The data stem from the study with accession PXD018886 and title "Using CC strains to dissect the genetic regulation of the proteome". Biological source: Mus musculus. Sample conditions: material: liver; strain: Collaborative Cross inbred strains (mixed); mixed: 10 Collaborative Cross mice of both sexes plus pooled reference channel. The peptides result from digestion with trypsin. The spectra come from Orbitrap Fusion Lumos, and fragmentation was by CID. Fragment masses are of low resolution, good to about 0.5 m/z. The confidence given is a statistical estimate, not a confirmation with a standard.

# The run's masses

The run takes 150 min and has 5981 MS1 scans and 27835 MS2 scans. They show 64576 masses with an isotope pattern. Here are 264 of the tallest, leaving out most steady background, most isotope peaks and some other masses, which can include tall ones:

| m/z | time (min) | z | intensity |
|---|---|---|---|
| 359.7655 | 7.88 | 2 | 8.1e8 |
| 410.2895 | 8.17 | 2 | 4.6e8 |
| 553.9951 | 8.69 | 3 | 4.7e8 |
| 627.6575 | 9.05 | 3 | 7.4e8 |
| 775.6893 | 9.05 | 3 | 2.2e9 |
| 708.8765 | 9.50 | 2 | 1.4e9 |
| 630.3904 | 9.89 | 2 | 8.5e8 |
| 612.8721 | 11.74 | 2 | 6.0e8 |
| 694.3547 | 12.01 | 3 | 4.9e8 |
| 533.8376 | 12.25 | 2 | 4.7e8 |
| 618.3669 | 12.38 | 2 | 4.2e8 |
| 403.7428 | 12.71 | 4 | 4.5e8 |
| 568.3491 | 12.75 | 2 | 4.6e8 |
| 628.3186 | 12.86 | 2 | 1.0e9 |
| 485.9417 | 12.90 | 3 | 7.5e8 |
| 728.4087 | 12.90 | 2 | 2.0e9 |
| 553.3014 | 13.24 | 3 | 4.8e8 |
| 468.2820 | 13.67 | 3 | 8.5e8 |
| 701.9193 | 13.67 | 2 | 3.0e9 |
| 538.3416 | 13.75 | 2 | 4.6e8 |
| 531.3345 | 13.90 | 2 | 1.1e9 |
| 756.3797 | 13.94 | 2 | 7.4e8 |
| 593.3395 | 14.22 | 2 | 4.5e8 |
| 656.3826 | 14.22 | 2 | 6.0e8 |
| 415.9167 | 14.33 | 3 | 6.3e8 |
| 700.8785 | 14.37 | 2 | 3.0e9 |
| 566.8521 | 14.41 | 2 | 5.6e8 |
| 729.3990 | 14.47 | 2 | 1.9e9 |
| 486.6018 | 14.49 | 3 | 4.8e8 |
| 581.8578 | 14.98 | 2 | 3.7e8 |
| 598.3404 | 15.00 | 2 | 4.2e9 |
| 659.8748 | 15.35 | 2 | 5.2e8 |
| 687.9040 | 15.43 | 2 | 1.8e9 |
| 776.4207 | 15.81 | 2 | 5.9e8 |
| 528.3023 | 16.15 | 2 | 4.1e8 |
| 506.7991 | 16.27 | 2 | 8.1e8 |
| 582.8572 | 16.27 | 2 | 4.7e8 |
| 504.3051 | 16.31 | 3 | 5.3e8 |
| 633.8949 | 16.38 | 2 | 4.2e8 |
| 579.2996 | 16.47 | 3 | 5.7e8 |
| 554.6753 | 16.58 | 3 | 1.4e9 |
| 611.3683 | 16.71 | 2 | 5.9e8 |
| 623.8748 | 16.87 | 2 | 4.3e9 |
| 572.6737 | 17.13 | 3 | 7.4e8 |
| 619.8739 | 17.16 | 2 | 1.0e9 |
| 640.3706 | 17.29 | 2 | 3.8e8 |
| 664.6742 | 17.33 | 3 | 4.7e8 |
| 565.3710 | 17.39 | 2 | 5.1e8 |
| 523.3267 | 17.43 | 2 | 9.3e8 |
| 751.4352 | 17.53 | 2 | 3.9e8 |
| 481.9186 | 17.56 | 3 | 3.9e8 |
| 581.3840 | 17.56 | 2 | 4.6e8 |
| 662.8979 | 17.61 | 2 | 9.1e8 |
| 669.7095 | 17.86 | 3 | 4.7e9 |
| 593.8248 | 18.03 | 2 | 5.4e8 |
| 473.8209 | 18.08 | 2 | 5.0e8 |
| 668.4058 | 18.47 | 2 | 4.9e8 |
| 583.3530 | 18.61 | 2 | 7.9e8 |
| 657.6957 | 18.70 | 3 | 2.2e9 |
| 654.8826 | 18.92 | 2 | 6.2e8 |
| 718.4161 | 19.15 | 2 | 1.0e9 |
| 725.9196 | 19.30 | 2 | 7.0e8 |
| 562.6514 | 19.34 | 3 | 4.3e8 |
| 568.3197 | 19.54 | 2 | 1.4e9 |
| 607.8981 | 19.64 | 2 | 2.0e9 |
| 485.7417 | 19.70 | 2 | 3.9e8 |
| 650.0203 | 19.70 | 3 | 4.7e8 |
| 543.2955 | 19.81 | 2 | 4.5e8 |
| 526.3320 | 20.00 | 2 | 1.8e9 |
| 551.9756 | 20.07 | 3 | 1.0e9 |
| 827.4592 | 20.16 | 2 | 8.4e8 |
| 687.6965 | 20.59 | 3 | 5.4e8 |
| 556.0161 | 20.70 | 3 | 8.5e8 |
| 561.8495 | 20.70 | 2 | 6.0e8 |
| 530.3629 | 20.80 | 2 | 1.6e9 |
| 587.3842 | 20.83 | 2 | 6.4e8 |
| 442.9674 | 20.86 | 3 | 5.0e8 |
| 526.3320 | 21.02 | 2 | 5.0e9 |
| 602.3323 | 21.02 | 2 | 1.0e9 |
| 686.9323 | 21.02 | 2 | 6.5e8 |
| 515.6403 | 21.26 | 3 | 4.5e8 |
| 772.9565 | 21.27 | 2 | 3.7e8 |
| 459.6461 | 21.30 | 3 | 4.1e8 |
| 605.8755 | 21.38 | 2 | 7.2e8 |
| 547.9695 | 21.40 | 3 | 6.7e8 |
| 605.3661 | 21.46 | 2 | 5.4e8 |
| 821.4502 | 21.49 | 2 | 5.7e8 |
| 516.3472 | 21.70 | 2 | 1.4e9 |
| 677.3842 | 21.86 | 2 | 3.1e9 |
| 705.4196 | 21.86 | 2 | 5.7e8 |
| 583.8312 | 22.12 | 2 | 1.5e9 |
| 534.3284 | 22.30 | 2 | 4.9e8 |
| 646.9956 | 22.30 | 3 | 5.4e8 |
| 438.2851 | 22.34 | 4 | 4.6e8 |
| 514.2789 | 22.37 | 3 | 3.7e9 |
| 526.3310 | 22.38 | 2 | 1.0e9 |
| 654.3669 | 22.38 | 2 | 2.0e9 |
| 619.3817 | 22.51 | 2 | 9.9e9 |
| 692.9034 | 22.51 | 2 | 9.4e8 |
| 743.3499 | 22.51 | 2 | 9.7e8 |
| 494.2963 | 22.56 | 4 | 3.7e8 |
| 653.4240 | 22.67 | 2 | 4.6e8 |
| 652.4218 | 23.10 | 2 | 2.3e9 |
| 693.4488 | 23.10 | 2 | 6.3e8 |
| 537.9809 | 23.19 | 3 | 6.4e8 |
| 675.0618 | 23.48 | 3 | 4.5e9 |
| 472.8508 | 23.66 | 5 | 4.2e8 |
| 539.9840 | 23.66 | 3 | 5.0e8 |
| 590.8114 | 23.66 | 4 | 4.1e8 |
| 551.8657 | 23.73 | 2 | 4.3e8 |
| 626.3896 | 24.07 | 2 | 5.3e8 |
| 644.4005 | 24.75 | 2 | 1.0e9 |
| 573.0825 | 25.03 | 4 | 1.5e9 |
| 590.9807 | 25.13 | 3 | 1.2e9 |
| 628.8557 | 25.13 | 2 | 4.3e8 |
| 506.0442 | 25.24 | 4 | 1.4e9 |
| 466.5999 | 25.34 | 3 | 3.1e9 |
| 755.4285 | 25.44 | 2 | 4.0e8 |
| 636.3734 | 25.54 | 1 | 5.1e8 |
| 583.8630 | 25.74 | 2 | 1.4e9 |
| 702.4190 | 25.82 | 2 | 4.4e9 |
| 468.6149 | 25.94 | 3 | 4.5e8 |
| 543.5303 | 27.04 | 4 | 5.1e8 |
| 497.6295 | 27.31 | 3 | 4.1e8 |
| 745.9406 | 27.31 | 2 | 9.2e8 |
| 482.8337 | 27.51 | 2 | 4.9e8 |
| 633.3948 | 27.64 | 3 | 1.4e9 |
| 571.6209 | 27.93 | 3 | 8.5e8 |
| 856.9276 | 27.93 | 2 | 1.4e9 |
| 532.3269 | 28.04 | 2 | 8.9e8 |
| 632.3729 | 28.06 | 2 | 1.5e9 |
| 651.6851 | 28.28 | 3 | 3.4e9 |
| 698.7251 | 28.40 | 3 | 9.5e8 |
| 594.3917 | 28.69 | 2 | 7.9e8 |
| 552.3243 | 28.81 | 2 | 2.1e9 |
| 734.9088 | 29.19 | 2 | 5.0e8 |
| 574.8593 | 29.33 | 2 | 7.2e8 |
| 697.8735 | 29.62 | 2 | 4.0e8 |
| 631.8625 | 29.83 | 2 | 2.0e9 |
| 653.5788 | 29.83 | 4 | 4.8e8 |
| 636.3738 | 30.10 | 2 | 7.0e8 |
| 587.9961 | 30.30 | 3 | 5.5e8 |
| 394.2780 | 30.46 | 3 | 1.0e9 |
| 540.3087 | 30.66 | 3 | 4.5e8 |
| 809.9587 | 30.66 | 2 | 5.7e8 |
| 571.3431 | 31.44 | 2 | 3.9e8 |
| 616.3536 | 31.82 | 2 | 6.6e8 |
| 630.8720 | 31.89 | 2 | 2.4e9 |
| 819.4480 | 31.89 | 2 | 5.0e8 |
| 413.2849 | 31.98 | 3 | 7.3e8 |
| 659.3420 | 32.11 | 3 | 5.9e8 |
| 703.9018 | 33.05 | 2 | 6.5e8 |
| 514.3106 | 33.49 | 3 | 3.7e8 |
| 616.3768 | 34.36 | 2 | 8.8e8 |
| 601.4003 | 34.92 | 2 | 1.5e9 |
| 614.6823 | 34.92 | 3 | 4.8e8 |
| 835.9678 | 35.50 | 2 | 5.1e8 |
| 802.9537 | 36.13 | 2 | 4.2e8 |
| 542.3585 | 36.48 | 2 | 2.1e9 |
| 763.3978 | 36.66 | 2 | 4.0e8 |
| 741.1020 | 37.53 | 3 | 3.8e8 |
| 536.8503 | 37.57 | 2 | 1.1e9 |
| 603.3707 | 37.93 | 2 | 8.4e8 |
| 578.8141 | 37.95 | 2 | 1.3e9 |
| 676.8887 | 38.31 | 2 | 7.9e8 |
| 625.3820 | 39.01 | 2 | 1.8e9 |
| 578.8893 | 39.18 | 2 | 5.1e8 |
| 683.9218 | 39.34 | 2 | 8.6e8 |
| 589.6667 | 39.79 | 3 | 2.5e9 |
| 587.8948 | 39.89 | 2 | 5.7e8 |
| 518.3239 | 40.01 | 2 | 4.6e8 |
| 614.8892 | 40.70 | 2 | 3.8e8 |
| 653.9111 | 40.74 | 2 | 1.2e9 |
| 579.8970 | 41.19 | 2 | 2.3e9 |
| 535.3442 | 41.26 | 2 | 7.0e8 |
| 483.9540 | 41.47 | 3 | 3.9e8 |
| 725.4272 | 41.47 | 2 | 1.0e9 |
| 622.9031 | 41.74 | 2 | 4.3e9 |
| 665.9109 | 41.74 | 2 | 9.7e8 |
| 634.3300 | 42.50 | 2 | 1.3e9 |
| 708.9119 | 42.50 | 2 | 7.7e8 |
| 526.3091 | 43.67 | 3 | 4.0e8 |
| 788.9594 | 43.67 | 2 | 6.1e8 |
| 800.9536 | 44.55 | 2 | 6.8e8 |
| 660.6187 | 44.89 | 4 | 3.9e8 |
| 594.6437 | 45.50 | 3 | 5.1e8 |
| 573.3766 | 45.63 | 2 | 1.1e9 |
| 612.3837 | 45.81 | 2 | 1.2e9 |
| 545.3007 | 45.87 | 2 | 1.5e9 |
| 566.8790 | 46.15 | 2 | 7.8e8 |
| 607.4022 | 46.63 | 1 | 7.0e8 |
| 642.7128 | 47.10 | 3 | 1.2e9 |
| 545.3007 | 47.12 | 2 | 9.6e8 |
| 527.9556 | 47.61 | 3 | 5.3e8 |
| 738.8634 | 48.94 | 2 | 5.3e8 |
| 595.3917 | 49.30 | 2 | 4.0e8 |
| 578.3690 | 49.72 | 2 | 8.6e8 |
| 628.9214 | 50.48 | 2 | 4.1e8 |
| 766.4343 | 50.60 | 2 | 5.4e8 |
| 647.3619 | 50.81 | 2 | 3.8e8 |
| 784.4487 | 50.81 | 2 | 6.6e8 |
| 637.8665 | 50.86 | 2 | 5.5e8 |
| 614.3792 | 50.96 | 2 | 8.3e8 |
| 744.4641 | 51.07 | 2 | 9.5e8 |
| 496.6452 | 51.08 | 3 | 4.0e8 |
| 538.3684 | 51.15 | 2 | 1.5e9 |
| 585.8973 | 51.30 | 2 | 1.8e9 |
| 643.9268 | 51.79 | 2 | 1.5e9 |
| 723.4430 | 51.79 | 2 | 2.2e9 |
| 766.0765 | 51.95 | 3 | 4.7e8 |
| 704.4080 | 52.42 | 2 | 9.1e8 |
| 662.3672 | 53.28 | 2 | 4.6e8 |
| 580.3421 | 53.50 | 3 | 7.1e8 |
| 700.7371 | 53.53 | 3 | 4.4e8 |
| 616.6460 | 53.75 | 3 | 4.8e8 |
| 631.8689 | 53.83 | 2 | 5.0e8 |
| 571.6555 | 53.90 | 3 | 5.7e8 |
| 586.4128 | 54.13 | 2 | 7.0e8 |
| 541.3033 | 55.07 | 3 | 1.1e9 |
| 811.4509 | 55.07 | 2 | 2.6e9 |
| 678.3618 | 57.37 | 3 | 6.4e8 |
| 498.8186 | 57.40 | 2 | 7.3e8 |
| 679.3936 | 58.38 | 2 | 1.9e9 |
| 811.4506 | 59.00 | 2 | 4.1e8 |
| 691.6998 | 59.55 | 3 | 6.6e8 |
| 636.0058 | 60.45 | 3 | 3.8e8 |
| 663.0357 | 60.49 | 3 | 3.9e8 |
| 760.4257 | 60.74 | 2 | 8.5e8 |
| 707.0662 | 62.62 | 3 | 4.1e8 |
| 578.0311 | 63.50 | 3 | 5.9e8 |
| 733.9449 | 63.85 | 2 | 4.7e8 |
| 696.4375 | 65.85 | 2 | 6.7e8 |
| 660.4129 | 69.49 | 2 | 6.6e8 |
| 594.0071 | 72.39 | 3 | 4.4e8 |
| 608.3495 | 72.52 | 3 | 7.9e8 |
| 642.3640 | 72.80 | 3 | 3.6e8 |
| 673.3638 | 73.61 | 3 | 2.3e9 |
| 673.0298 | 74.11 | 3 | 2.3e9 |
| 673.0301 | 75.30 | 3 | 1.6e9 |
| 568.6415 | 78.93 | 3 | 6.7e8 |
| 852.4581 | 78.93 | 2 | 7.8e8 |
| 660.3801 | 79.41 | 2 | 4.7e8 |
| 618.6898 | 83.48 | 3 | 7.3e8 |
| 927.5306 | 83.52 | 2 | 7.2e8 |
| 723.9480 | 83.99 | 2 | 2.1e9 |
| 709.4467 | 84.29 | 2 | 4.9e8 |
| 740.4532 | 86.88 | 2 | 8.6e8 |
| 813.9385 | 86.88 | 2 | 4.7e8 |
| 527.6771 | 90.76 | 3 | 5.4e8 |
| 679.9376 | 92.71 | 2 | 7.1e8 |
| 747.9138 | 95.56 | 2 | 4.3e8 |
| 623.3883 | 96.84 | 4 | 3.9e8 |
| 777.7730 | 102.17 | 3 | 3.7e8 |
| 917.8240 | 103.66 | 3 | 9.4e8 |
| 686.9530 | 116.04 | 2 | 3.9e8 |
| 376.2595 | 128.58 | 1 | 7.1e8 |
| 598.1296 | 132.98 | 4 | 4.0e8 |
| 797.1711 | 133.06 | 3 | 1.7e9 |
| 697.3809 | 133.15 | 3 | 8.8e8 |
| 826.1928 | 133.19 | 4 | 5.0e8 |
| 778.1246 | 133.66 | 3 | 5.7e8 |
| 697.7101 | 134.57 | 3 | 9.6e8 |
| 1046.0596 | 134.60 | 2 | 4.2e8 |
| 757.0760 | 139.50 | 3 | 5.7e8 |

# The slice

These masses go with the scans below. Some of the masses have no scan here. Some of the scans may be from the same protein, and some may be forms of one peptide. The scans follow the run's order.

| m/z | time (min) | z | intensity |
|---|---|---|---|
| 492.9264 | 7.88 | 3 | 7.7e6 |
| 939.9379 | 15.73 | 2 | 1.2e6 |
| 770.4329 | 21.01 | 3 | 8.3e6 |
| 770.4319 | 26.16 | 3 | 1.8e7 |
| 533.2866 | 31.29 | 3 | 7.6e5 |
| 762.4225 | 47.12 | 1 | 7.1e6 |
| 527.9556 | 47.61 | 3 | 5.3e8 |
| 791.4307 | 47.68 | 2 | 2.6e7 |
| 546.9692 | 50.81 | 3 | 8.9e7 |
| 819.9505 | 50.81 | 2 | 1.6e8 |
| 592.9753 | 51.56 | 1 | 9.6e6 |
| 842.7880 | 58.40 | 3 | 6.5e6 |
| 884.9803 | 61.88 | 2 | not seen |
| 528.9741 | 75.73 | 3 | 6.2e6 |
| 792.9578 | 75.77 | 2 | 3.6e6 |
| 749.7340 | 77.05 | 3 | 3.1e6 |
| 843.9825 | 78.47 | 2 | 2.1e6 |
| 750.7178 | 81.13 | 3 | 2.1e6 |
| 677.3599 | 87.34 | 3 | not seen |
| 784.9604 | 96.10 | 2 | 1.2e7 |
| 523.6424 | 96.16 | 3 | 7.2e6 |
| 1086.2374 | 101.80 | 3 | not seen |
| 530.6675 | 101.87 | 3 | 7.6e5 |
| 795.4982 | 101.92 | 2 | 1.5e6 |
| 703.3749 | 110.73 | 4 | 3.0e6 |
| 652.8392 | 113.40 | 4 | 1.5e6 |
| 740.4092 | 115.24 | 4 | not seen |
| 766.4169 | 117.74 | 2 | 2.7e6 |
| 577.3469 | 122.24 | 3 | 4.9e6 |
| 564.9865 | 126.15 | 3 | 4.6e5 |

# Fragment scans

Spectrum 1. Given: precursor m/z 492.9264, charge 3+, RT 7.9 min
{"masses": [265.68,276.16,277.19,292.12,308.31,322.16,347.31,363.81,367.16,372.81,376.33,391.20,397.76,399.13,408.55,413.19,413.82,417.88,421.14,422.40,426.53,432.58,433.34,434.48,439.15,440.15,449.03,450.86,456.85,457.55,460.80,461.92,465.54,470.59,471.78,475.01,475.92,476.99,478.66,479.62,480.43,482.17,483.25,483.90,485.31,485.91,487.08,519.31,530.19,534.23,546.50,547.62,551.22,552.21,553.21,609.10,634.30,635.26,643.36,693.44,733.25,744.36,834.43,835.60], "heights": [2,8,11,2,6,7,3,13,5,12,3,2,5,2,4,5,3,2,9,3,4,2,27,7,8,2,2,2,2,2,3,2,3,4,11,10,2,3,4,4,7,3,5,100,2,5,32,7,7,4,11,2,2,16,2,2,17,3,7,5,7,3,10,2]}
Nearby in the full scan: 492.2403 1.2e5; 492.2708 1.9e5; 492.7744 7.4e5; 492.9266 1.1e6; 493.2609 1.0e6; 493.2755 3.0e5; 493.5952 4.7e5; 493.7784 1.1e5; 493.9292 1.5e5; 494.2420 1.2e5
What each peak is:
487.08  p-H2O+++
634.30  y5
372.81  b4++
834.43  y7
733.25  y6
519.31  y4
643.36  b3
635.26  y5 isotope
744.36  b4
391.20  y3
835.60  y7 isotope
Top candidate: (tmt)-HYLTVDQSER (confidence 0.99)

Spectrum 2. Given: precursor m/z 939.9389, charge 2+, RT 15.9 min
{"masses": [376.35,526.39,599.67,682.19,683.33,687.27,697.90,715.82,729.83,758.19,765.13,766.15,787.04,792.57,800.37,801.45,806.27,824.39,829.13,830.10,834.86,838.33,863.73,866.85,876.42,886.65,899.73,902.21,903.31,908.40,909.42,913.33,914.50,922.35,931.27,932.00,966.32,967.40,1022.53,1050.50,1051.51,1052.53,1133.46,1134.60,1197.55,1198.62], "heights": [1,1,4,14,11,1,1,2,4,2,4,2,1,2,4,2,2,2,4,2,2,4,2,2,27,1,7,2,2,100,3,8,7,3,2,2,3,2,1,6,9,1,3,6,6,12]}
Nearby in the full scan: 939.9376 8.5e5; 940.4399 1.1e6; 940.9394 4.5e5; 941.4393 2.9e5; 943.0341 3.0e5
What each peak is:
682.19  y6
913.33  b6
1050.50  b7
1197.55  b8
800.37  b5
829.13  y7
966.32  y8
830.10  y7 isotope
801.45  b5 isotope
967.40  y8 isotope
687.27  b4
Top candidate: (tmt)-NTQNLLHM(ox)PYGC(cam)GE (confidence 0.99)

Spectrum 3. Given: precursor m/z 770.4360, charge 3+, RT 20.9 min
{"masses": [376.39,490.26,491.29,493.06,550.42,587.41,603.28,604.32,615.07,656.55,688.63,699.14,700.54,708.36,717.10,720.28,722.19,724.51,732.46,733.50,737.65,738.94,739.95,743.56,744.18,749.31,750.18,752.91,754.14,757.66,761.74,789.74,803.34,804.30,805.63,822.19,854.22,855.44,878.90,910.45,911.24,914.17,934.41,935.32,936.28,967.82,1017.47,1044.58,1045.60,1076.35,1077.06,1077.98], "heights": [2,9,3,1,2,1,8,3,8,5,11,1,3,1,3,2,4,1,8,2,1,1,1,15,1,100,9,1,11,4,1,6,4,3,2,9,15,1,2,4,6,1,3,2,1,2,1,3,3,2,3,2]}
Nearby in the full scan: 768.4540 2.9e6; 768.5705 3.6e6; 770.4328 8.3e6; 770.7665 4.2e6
What each peak is:
854.22  b11++
688.63  b8++
754.14  b9++
490.26  y2
732.46  y4
603.28  y3
803.34  y5
910.45  b12++
604.32  y3 isotope
934.41  y6
491.29  y2 isotope
700.54  b2
733.50  y4 isotope
550.42  b6++
935.32  y6 isotope
Top candidate: (tmt)-K(tmt)LPSQSEM(ox)MAEINK(tmt) (confidence 0.95)

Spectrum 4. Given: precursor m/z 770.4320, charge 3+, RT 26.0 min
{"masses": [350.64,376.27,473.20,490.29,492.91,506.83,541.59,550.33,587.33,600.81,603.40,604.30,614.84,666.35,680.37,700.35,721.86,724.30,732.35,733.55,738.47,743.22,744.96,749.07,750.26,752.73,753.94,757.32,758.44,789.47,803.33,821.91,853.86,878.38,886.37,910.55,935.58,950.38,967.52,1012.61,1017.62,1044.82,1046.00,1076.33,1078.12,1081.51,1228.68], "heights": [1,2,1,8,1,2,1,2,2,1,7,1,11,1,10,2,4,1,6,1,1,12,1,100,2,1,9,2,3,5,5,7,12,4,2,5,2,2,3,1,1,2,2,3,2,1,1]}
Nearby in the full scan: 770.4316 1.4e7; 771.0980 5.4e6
Same precursor as scan 3, but 5 min later. A modification may sit on another residue here, which would move the fragments between the two sites. Shared peaks include scan 3's b6++, b9++, b11++, b12++, y2, y3, y4 and y5.
What each peak is:
853.86  b11++
614.84  b7++
680.37  b8++
753.94  b9++
490.29  y2
603.40  y3
732.35  y4
803.33  y5
910.55  b12++
789.47  b10++
967.52  b13++
757.32  y11++
550.33  b6++
1081.51  y7
733.55  y4 isotope
1228.68  b7
604.30  y3 isotope
Top candidate: (tmt)-K(tmt)LPSQSEMM(ox)AEINK(tmt) (confidence 0.95)

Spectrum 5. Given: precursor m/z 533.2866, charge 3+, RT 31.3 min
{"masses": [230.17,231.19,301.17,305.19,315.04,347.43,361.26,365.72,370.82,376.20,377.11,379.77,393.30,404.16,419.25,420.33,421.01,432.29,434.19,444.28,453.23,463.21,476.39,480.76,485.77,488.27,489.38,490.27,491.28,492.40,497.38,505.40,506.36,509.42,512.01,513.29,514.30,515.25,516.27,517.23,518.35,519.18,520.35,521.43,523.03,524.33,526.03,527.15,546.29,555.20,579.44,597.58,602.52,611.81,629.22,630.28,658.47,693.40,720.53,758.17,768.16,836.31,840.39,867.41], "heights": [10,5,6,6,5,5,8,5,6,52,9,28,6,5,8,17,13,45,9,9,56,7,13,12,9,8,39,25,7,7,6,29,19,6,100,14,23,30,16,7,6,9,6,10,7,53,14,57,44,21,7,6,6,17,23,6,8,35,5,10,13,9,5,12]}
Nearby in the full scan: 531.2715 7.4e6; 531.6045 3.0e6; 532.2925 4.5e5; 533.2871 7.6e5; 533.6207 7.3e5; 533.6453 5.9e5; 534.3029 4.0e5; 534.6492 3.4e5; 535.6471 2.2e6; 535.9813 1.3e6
What each peak is:
453.23  b5++
376.20  y1
546.29  y3
489.38  y2
693.40  y4
379.77  b4++
629.22  b3
555.20  b7++
611.81  b8++ or y8++
421.01  y5++
476.39  y6-H2O++
758.17  b4
444.28  b5-H2O++
630.28  b3 isotope
840.39  y5
Top candidate: (tmt)-FDHEM(ox)FGLK(tmt) (confidence 0.99)

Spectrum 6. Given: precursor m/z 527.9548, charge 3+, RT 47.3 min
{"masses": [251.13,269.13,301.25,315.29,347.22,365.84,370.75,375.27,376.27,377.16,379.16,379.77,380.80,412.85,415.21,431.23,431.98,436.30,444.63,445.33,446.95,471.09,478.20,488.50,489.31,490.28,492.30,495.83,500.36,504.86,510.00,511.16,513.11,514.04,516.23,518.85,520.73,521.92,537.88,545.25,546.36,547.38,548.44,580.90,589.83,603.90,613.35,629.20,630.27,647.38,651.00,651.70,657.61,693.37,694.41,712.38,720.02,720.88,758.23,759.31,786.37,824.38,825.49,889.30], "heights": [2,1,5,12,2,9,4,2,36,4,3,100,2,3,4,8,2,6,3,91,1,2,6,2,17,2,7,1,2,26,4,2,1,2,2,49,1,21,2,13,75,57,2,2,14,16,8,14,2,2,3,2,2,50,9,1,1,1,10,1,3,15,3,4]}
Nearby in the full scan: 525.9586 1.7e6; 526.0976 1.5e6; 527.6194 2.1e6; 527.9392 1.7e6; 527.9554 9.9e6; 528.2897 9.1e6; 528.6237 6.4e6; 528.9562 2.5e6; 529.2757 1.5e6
Relative to scan 5, this peptide measures about 16.00 Da lighter. Recurring here: scan 5's b3, b4, b4++, y1, y2, y3 and y4. Shifted by that mass, divided by the ion's charge: scan 5's b5++ to 445.33, y5 to 824.38, y5++ to 412.85.
What each peak is:
379.77  b4++
445.33  b5++
546.36  y3
693.37  y4
518.85  b6++
376.27  y1
521.92  p-H2O+++
489.31  y2
603.90  b8++
824.38  y5
629.20  b3
315.29  b3++
758.23  b4
694.41  y4 isotope
492.30  b2
889.30  b5
412.85  y5++
825.49  y5 isotope
347.22  y4++
490.28  y2 isotope
630.27  b3 isotope
759.31  b4 isotope
Top candidate: (tmt)-FDHEMFGLK(tmt) (confidence 0.99)

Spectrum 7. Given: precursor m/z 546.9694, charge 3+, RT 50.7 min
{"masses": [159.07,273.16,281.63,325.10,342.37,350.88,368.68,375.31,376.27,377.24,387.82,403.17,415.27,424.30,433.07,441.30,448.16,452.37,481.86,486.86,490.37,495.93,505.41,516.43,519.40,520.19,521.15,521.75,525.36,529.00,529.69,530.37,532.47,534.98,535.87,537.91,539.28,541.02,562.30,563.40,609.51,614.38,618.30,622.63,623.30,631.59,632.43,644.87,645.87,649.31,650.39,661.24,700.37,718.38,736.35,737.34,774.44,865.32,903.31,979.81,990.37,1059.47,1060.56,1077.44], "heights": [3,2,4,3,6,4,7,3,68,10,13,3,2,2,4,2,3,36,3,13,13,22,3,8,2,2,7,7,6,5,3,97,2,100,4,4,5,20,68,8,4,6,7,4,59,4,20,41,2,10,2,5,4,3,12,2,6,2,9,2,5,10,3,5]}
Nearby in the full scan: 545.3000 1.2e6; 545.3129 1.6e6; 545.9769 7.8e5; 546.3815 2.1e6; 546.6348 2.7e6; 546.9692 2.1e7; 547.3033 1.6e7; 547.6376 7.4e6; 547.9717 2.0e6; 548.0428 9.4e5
What each peak is:
530.37  b8-H2O++
376.27  y1
562.30  y2
623.30  b9-H2O++
452.37  b6++
495.93  b7++
632.43  b9++
541.02  p-H2O+++
486.86  b7-H2O++
387.82  b5++
736.35  y4
1059.47  b8-H2O
377.24  y1 isotope
649.31  y3
903.31  b6
563.40  y2 isotope
368.68  y4++
774.44  b5
990.37  b7
539.28  b8++
1077.44  b8
281.63  y2++
325.10  y3++
1060.56  b8-H2O isotope
159.07  imm W
718.38  y4-H2O
273.16  a1
650.39  y3 isotope
737.34  y4 isotope
865.32  y5
Top candidate: (tmt)-ALSC(cam)LESSWK(tmt) (confidence 0.99)

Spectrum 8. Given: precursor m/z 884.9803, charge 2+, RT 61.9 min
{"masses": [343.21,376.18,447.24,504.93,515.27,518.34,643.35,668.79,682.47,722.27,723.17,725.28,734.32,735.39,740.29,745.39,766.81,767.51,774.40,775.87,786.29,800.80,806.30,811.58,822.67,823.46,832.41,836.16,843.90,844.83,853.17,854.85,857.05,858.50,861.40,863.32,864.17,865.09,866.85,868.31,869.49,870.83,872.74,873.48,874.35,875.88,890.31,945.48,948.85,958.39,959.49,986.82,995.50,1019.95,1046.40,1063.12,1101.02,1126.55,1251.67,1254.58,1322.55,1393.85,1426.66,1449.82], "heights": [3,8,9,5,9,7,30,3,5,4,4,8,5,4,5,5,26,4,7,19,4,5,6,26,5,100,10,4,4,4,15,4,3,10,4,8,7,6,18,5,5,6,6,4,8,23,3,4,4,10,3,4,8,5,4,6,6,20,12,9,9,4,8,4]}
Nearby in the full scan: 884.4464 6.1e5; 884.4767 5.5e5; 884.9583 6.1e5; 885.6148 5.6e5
What each peak is:
643.35  b4
811.58  b6
875.88  p-H2O++
1126.55  y11
958.39  y9
1254.58  y12
515.27  b3
1426.66  y14
995.50  b8
774.40  y7
740.29  b5
861.40  y8
1449.82  b12
343.21  b1
959.49  y9 isotope
Top candidate: (tmt)-LTAQPAPSPEDLTLS (confidence 0.99)

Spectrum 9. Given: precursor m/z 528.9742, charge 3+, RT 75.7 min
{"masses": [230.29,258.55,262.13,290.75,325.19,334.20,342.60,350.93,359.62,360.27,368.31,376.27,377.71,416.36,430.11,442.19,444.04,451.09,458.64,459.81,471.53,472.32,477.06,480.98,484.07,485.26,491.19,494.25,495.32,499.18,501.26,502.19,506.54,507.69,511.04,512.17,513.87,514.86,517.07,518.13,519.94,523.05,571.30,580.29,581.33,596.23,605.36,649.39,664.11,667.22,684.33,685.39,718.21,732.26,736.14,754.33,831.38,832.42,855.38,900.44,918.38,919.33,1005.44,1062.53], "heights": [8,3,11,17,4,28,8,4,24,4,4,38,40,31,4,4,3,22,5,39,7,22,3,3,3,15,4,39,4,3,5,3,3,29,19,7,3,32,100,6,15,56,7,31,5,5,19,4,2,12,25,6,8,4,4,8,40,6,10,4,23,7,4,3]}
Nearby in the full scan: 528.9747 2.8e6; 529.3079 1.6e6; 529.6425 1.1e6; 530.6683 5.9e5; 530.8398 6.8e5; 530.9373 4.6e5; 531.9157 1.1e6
What each peak is:
377.71  y5++
831.38  b5
459.81  b6++
494.25  b7-H2O++
376.27  y1
416.36  b5++
580.29  y3
507.69  y7++
334.20  y4++
684.33  b4
918.38  b6
451.09  y6++
605.36  b9++
290.75  y3++
667.22  y4
262.13  y2++
754.33  y5
919.33  b6 isotope
571.30  b3
832.42  b5 isotope
685.39  b4 isotope
596.23  b9-H2O++
581.33  y3 isotope
442.19  b2
1005.44  b7
900.44  b6-H2O
1062.53  b8
Top candidate: (tmt)-VLELFSSGM(ox)K(tmt) (confidence 0.99)

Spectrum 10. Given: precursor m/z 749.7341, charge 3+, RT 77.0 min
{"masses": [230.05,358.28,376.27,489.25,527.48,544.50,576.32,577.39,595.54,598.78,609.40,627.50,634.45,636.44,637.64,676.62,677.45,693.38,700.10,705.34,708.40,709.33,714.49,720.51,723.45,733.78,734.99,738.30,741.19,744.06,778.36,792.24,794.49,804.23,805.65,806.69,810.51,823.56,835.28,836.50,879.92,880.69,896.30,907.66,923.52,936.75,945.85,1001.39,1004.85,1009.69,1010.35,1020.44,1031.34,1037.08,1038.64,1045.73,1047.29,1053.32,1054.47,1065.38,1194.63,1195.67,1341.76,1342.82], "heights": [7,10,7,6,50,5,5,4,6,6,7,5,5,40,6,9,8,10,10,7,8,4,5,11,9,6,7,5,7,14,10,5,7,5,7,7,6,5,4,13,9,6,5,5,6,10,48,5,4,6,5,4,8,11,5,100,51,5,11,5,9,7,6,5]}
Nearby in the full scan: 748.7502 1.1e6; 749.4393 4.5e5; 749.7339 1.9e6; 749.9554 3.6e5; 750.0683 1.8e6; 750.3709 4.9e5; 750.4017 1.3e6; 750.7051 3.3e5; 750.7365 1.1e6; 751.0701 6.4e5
What each peak is: none
Top candidate: none found

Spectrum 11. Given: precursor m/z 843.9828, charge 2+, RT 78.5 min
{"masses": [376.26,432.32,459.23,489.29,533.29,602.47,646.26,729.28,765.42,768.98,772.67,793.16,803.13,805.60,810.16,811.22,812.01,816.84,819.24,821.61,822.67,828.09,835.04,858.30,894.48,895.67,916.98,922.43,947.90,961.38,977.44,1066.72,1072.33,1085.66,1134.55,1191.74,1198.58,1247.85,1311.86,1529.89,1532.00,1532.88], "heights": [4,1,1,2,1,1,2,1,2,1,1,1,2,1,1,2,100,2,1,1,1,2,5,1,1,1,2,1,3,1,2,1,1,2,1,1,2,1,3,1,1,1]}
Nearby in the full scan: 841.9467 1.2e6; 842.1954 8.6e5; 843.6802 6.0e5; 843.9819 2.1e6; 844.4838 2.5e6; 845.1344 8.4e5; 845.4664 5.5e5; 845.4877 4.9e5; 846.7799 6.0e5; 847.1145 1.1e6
What each peak is:
835.04  p-H2O++
376.26  y1
1311.86  b9
489.29  y2
Top candidate: (tmt)-AMTLM(ox)EYLIK(tmt) (confidence 0.90)

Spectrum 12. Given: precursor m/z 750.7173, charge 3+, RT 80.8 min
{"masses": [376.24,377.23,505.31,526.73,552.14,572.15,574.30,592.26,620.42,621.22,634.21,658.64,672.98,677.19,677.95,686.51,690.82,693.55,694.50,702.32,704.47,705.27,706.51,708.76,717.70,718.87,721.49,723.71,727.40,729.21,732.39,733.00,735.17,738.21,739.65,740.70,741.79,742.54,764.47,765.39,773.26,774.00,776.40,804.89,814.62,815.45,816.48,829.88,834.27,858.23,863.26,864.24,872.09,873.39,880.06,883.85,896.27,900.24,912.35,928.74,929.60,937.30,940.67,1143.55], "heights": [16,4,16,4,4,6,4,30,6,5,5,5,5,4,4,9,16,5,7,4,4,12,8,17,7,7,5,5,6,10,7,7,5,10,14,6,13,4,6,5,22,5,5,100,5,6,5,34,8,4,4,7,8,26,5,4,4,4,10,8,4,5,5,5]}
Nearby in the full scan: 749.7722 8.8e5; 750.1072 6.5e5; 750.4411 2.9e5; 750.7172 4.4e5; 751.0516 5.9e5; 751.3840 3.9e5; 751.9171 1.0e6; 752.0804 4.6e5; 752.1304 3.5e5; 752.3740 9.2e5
What each peak is:
829.88  b13++
592.26  y3
873.39  b14++
773.26  b12++
708.76  b11++
505.31  y2
376.24  y1
705.27  y4
912.35  b6
834.27  y5
1143.55  b8
634.21  b4-H2O
377.23  y1 isotope
Top candidate: (tmt)-TFSSLFC(cam)ASDAEISEK(tmt) (confidence 0.90)

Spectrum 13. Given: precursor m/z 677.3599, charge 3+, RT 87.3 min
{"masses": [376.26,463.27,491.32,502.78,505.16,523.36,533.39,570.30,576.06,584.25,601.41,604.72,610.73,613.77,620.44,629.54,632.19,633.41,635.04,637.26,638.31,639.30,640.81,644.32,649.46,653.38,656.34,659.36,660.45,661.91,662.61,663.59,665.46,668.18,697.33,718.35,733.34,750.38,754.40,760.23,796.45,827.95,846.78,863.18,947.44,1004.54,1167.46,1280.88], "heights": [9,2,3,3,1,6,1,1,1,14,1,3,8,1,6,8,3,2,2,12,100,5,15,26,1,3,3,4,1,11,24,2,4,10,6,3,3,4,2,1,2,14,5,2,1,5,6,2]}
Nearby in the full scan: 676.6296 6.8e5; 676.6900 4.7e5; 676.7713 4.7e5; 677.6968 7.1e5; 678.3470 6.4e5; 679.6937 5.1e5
What each peak is:
640.81  b8++
584.25  b7++
827.95  b11++
637.26  y3
376.26  y1
523.36  y2
697.33  b9++
1167.46  b7
1004.54  b6
750.38  y4
733.34  y4-NH3
502.78  b6++
754.40  b10++
Top candidate: (ac)-MDNK(tmt)DEYLLNFK(tmt) (confidence 0.99)

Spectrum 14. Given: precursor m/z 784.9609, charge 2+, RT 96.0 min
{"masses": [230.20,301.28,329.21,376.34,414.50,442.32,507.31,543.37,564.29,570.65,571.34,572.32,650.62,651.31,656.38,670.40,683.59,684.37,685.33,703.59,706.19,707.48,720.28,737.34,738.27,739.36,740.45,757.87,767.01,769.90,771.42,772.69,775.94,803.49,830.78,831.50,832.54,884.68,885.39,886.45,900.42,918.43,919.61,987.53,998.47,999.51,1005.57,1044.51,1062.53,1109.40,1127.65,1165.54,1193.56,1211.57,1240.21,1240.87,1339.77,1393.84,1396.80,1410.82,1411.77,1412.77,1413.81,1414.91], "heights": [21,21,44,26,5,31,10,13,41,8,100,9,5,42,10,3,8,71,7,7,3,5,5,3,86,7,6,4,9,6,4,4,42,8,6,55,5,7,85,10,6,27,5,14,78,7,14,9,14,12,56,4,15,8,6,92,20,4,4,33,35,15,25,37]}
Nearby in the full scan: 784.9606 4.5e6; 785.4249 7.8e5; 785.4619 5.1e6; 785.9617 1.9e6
Against scan 9, the neutral mass is about 15.99 Da lighter. Shared peaks include scan 9's b2, b3, b4, b5, b6, b7, b8 and y1. Moved by the same mass: scan 9's y3 to 564.29, y4 to 651.31, y5 to 738.27.
What each peak is:
571.34  b3
738.27  y5
885.39  y6
998.47  y7
684.37  b4
1127.65  y8
831.50  b5
329.21  b1
651.31  y4
775.94  p-H2O++
564.29  y3
442.32  b2
918.43  b6
376.34  y1
301.28  a1
1193.56  b9
987.53  b7-H2O
1062.53  b8
1005.57  b7
543.37  a3
507.31  y2
886.45  y6 isotope
656.38  a4
572.32  b3 isotope
1044.51  b8-H2O
803.49  a5
685.33  b4 isotope
739.36  y5 isotope
999.51  y7 isotope
900.42  b6-H2O
919.61  b6 isotope
720.28  y5-H2O
832.54  b5 isotope
1165.54  a9
Top candidate: (tmt)-VLELFSSGMK(tmt) (confidence 0.99)

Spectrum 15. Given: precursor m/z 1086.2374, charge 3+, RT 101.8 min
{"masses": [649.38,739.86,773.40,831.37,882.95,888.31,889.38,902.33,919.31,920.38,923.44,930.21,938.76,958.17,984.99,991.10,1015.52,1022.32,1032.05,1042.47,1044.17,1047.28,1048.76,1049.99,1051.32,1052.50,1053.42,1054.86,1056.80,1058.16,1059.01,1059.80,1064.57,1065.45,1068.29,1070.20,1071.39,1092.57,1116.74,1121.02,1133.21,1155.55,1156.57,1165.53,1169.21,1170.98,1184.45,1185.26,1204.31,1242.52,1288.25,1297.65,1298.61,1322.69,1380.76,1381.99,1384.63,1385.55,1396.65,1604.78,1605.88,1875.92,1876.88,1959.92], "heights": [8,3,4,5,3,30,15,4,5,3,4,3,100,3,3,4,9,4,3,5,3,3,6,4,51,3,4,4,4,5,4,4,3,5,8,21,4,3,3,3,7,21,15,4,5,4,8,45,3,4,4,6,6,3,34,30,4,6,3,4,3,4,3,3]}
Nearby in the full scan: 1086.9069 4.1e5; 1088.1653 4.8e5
What each peak is:
938.76  y19++
1051.32  y21++
1380.76  b11
888.31  b6
1155.55  b9
1156.57  b9 isotope
889.38  b6 isotope
1068.29  b19-H2O++
649.38  y13++
1184.45  y24++
1169.21  b21++
919.31  y9
1042.47  b8
902.33  y9-NH3
1875.92  y19
1384.63  y14
920.38  y9 isotope
1876.88  y19 isotope
Top candidate: (tmt)-EDTSLLPGLPQPPPVTSPPLAGGSTTEDPR selected as M+1 (confidence 0.60)

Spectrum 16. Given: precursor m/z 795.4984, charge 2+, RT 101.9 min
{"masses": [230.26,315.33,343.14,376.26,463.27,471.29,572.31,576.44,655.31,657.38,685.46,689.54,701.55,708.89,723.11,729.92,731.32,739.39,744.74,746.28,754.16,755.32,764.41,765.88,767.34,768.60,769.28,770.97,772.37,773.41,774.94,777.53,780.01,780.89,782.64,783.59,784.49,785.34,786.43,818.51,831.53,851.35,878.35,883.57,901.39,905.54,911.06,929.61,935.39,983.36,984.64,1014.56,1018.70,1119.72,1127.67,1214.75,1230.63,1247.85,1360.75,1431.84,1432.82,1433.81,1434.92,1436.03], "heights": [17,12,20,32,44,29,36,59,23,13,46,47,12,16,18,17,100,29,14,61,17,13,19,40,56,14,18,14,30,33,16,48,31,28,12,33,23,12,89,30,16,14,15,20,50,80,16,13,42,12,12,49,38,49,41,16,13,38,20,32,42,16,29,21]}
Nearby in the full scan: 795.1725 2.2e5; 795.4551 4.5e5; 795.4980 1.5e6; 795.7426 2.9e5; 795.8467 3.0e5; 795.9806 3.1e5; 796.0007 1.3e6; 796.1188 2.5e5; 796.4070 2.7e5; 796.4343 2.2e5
What each peak is:
786.43  p-H2O++
905.54  y6
576.44  y3
901.39  b6
1014.56  b7
1119.72  y8
689.54  y4
685.46  b4
463.27  y2
1127.67  b8
1018.70  y7
1247.85  y9
572.31  b3
376.26  y1
772.37  b5
818.51  y5
471.29  b2
883.57  b6-H2O
343.14  b1
1214.75  b9
657.38  a4
1230.63  y9-NH3
315.33  a1
Top candidate: (tmt)-LQTLSEILSK(tmt) (confidence 0.99)

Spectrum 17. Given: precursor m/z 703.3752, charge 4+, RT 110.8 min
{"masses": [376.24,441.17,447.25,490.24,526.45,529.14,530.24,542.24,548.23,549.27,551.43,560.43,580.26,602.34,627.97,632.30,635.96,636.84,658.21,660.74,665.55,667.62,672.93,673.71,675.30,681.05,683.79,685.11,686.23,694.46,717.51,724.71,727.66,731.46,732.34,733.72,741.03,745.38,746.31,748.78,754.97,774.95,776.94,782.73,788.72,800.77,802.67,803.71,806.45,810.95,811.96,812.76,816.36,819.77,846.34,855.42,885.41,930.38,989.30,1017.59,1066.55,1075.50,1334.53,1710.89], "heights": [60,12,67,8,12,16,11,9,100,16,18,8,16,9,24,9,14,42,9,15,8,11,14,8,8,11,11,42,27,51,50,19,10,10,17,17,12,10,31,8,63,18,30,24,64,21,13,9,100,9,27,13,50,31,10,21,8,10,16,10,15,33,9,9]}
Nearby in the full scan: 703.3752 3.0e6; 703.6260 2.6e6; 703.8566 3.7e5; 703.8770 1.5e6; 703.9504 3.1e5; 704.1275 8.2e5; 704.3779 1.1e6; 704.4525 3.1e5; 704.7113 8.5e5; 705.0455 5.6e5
What each peak is:
548.23  y3
447.25  y2
376.24  y1
816.36  b5
717.51  b4
1075.50  b18++
746.31  b12++
819.77  b13++
855.42  b14++ or y14++
551.43  y8++
733.72  y11++
549.27  y3 isotope
1066.55  b18-H2O++
672.93  b11++
930.38  b6
810.95  b13-H2O++
Top candidate: (tmt)-INFLVNN(deam)GGGQFM(ox)APVEDITAK(tmt) (confidence 0.80); else (tmt)-INFLVN(deam)NGGGQFM(ox)APVEDITAK(tmt) (confidence 0.05)

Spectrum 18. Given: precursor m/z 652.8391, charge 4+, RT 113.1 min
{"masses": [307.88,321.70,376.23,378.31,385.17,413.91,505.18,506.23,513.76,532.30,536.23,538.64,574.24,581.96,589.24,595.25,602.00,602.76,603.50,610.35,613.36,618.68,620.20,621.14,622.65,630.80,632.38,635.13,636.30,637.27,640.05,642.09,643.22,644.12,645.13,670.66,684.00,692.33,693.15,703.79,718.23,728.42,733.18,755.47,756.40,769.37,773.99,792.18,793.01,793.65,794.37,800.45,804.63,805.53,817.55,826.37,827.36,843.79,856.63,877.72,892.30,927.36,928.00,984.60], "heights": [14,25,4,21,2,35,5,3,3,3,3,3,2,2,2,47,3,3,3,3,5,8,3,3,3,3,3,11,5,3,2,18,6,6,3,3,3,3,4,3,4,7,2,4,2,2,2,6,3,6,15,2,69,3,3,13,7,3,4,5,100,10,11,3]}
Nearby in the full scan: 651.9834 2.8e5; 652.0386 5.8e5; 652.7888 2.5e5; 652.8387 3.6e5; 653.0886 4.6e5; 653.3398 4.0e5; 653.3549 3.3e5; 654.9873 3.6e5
What each peak is:
892.30  y15++
595.25  y15+++
413.91  b5++
321.70  b3++
378.31  b4++
642.09  b3
794.37  y13++
826.37  b5
635.13  b9++
927.36  y16++
618.68  y16+++
827.36  b5 isotope
643.22  b3 isotope
505.18  b2
755.47  b4
718.23  y5
532.30  y4
756.40  b4 isotope
385.17  y3
Top candidate: (tmt)-QFHLAPVMDDAEVAHWFLPR (confidence 0.99)

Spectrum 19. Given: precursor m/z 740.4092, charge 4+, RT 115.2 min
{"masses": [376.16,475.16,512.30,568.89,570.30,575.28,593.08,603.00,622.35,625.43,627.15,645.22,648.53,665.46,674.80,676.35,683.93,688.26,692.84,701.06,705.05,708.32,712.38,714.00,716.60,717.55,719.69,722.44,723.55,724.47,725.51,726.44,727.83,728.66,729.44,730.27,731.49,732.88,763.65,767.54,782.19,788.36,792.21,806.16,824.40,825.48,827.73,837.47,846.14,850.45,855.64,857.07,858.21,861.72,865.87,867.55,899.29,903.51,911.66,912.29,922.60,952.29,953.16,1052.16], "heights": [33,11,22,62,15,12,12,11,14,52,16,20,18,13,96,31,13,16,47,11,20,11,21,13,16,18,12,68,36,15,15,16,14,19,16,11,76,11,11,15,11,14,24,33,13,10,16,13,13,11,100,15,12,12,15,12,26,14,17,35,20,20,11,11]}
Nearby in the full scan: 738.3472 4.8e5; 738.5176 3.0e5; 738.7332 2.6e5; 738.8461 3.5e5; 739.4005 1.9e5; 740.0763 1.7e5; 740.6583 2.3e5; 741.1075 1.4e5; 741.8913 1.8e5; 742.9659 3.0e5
What each peak is:
855.64  y17++ or y9
674.80  b11++
731.49  b12++
568.89  b9++
625.43  b10++
692.84  y14++
912.29  y18++
806.16  y16++
512.30  b8++
837.47  y9-H2O
475.16  y5
Top candidate: (tmt)-EHGGSIVNIIVLLNNGFPTAAHTGAAR (confidence 0.90)

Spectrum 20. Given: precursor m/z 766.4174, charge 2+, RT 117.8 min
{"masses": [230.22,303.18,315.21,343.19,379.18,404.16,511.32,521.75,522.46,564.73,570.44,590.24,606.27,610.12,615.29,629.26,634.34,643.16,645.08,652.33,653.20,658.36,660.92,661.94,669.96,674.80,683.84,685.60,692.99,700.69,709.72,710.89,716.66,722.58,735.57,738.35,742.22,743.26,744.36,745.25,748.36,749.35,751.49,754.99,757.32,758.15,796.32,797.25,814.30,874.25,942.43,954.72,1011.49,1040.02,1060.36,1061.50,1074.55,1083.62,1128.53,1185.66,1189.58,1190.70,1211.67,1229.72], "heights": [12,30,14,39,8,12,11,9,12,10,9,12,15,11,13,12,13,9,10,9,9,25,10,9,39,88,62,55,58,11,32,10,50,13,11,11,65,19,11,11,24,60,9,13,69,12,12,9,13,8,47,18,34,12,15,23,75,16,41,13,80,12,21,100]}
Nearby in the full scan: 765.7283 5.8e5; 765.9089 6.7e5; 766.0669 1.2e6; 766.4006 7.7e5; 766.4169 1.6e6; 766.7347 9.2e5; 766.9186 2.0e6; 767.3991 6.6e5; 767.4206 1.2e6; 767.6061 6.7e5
What each peak is:
1229.72  b9
1189.58  y10
757.32  p-H2O++
683.84  b10++
942.43  b7
1128.53  b8
343.19  b1
303.18  y2
658.36  b4
1211.67  b9-H2O
315.21  a1
814.30  b6
590.24  y4
1190.70  y10 isotope
404.16  y3
796.32  b6-H2O
511.32  b3
874.25  y7
Top candidate: (tmt)-LPAFVGQWTHF (confidence 0.99)

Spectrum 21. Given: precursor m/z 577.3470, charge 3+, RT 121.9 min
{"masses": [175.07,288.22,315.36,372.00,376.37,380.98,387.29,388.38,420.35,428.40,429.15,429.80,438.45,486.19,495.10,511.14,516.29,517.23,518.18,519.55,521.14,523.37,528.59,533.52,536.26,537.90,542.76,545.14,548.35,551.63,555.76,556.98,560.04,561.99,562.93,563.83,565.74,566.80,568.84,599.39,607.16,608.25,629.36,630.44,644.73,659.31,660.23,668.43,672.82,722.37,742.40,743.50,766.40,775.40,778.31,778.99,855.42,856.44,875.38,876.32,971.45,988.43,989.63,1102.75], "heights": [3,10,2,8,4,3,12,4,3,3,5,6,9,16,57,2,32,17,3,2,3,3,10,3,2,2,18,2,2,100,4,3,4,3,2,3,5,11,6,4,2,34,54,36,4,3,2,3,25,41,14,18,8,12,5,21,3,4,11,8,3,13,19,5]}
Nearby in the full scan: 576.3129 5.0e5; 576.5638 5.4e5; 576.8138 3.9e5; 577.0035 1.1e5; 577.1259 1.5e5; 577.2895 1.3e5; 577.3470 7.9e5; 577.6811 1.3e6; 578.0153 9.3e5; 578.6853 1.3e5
What each peak is:
551.63  b8++
495.10  b7++
629.36  y5
722.37  b11++
608.25  b9++
516.29  y4
672.82  b10++
542.76  b8-H2O++ or b8-NH3++
743.50  b5-NH3
742.40  y6 or b5-H2O
988.43  b7
387.29  y3
875.38  b6
288.22  y2
438.45  b6++
372.00  y6++
876.32  b6 isotope
388.38  y3 isotope
428.40  y7++
855.42  y7
175.07  y1
659.31  b4
536.26  y9++
Top candidate: (tmt)-LTTNTDLILEVLR (confidence 0.99)

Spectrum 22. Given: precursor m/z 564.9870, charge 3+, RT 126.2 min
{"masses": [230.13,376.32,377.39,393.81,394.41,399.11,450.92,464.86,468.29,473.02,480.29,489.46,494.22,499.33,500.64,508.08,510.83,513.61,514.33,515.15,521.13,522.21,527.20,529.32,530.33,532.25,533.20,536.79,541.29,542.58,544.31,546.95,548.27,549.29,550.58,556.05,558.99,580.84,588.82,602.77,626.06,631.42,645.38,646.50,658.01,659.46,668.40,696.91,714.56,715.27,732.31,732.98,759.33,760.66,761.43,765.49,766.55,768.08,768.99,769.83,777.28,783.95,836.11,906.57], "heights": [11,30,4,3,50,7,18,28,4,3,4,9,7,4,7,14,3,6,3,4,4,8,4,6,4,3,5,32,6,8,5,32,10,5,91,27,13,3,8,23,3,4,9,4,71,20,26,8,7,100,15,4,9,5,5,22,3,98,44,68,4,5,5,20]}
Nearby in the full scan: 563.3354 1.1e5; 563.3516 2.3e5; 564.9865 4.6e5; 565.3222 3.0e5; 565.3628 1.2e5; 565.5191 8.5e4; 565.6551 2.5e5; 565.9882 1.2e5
What each peak is:
376.32  y1
464.86  b6++
602.77  b8++ or y3
765.49  y4
659.46  b9++
489.46  y2
696.91  y9++
533.20  b3
631.42  y8++
377.39  y1 isotope
766.55  y4 isotope
580.84  y7++
Top candidate: (tmt)-AMTLMEYLIK(tmt) with a sodium ion in place of a proton (+21.982 Da) (unlocalised) (confidence 0.40)

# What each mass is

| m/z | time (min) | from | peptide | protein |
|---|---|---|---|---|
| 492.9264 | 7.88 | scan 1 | (tmt)-HYLTVDQSER | Sult3a1 |
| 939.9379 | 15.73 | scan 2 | (tmt)-NTQNLLHM(ox)PYGC(cam)GE | Mug1 (or a close relative) |
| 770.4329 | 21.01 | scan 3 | (tmt)-K(tmt)LPSQSEM(ox)MAEINK(tmt) | Fmo5 |
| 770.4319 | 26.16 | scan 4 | (tmt)-K(tmt)LPSQSEMM(ox)AEINK(tmt) | Fmo5 |
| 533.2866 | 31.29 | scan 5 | (tmt)-FDHEM(ox)FGLK(tmt) | Fmo5 |
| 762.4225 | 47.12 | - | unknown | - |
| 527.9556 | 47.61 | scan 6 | (tmt)-FDHEMFGLK(tmt) | Fmo5 |
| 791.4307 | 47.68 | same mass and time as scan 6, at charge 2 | (tmt)-FDHEMFGLK(tmt) | Fmo5 |
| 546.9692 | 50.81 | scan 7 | (tmt)-ALSC(cam)LESSWK(tmt) | Mug1 (or a close relative) |
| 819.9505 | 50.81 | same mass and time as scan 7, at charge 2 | (tmt)-ALSC(cam)LESSWK(tmt) | Mug1 (or a close relative) |
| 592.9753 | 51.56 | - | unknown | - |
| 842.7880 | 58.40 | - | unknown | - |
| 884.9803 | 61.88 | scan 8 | (tmt)-LTAQPAPSPEDLTLS | Mug1 (or a close relative) |
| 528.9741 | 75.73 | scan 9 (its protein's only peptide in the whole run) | (tmt)-VLELFSSGM(ox)K(tmt) | Nat8f2 (rests on one peptide) |
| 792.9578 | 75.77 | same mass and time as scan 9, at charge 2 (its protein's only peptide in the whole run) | (tmt)-VLELFSSGM(ox)K(tmt) | Nat8f2 (rests on one peptide) |
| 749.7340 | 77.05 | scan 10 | unknown | - |
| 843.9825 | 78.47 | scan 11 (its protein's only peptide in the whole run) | (tmt)-AMTLM(ox)EYLIK(tmt) | Epn1 (rests on one peptide) |
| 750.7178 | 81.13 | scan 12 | (tmt)-TFSSLFC(cam)ASDAEISEK(tmt) | Mug1 |
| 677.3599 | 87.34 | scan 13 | (ac)-MDNK(tmt)DEYLLNFK(tmt) | Sult3a1 |
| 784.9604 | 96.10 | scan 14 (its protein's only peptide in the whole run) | (tmt)-VLELFSSGMK(tmt) | Nat8f2 (rests on one peptide) |
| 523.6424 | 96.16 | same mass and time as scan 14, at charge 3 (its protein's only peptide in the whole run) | (tmt)-VLELFSSGMK(tmt) | Nat8f2 (rests on one peptide) |
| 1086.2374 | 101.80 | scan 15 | (tmt)-EDTSLLPGLPQPPPVTSPPLAGGSTTEDPR selected as M+1 (uncertain) | Col18a1, if the peptide is right |
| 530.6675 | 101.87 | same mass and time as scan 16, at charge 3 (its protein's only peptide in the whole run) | (tmt)-LQTLSEILSK(tmt) | Ikbke (rests on one peptide) |
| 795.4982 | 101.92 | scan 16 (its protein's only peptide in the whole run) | (tmt)-LQTLSEILSK(tmt) | Ikbke (rests on one peptide) |
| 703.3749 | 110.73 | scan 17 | (tmt)-INFLVNN(deam)GGGQFM(ox)APVEDITAK(tmt) (uncertain) | Pecr |
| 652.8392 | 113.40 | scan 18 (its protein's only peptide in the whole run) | (tmt)-QFHLAPVMDDAEVAHWFLPR | Nmt2 (rests on one peptide) |
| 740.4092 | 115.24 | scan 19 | (tmt)-EHGGSIVNIIVLLNNGFPTAAHTGAAR | Pecr |
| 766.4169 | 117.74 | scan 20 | (tmt)-LPAFVGQWTHF | Col18a1 |
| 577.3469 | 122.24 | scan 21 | (tmt)-LTTNTDLILEVLR | Larp4 |
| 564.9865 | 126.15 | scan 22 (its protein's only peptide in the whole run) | (tmt)-AMTLMEYLIK(tmt) plus a sodium ion in place of a proton (+21.982 Da), site not determined (only a guess) | Epn1, if the peptide is right (rests on one peptide) |

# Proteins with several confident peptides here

- Scans 1 and 13: 2 peptides of Amine sulfotransferase (Sult3a1, O35403). These scans cover residues 1-12 and 261-270 of its 293 residues.
- Scans 2, 7, 8 and 12: 4 peptides of Murinoglobulin-1 (Mug1, P28665). These scans cover residues 917-932, 963-976, 1126-1135 and 1219-1233 of its 1476 residues. 3 of the peptides could also come from a close relative.
- Scans 3, 4, 5 and 6: 2 peptides of Flavin-containing monooxygenase 5 (Fmo5, P97872). These scans cover residues 265-273 and 398-411 of its 533 residues.
- Scans 17 and 19: 2 peptides of Peroxisomal trans-2-enoyl-CoA reductase (Pecr, Q99MZ7). These scans cover residues 101-122 and 149-175 of its 303 residues.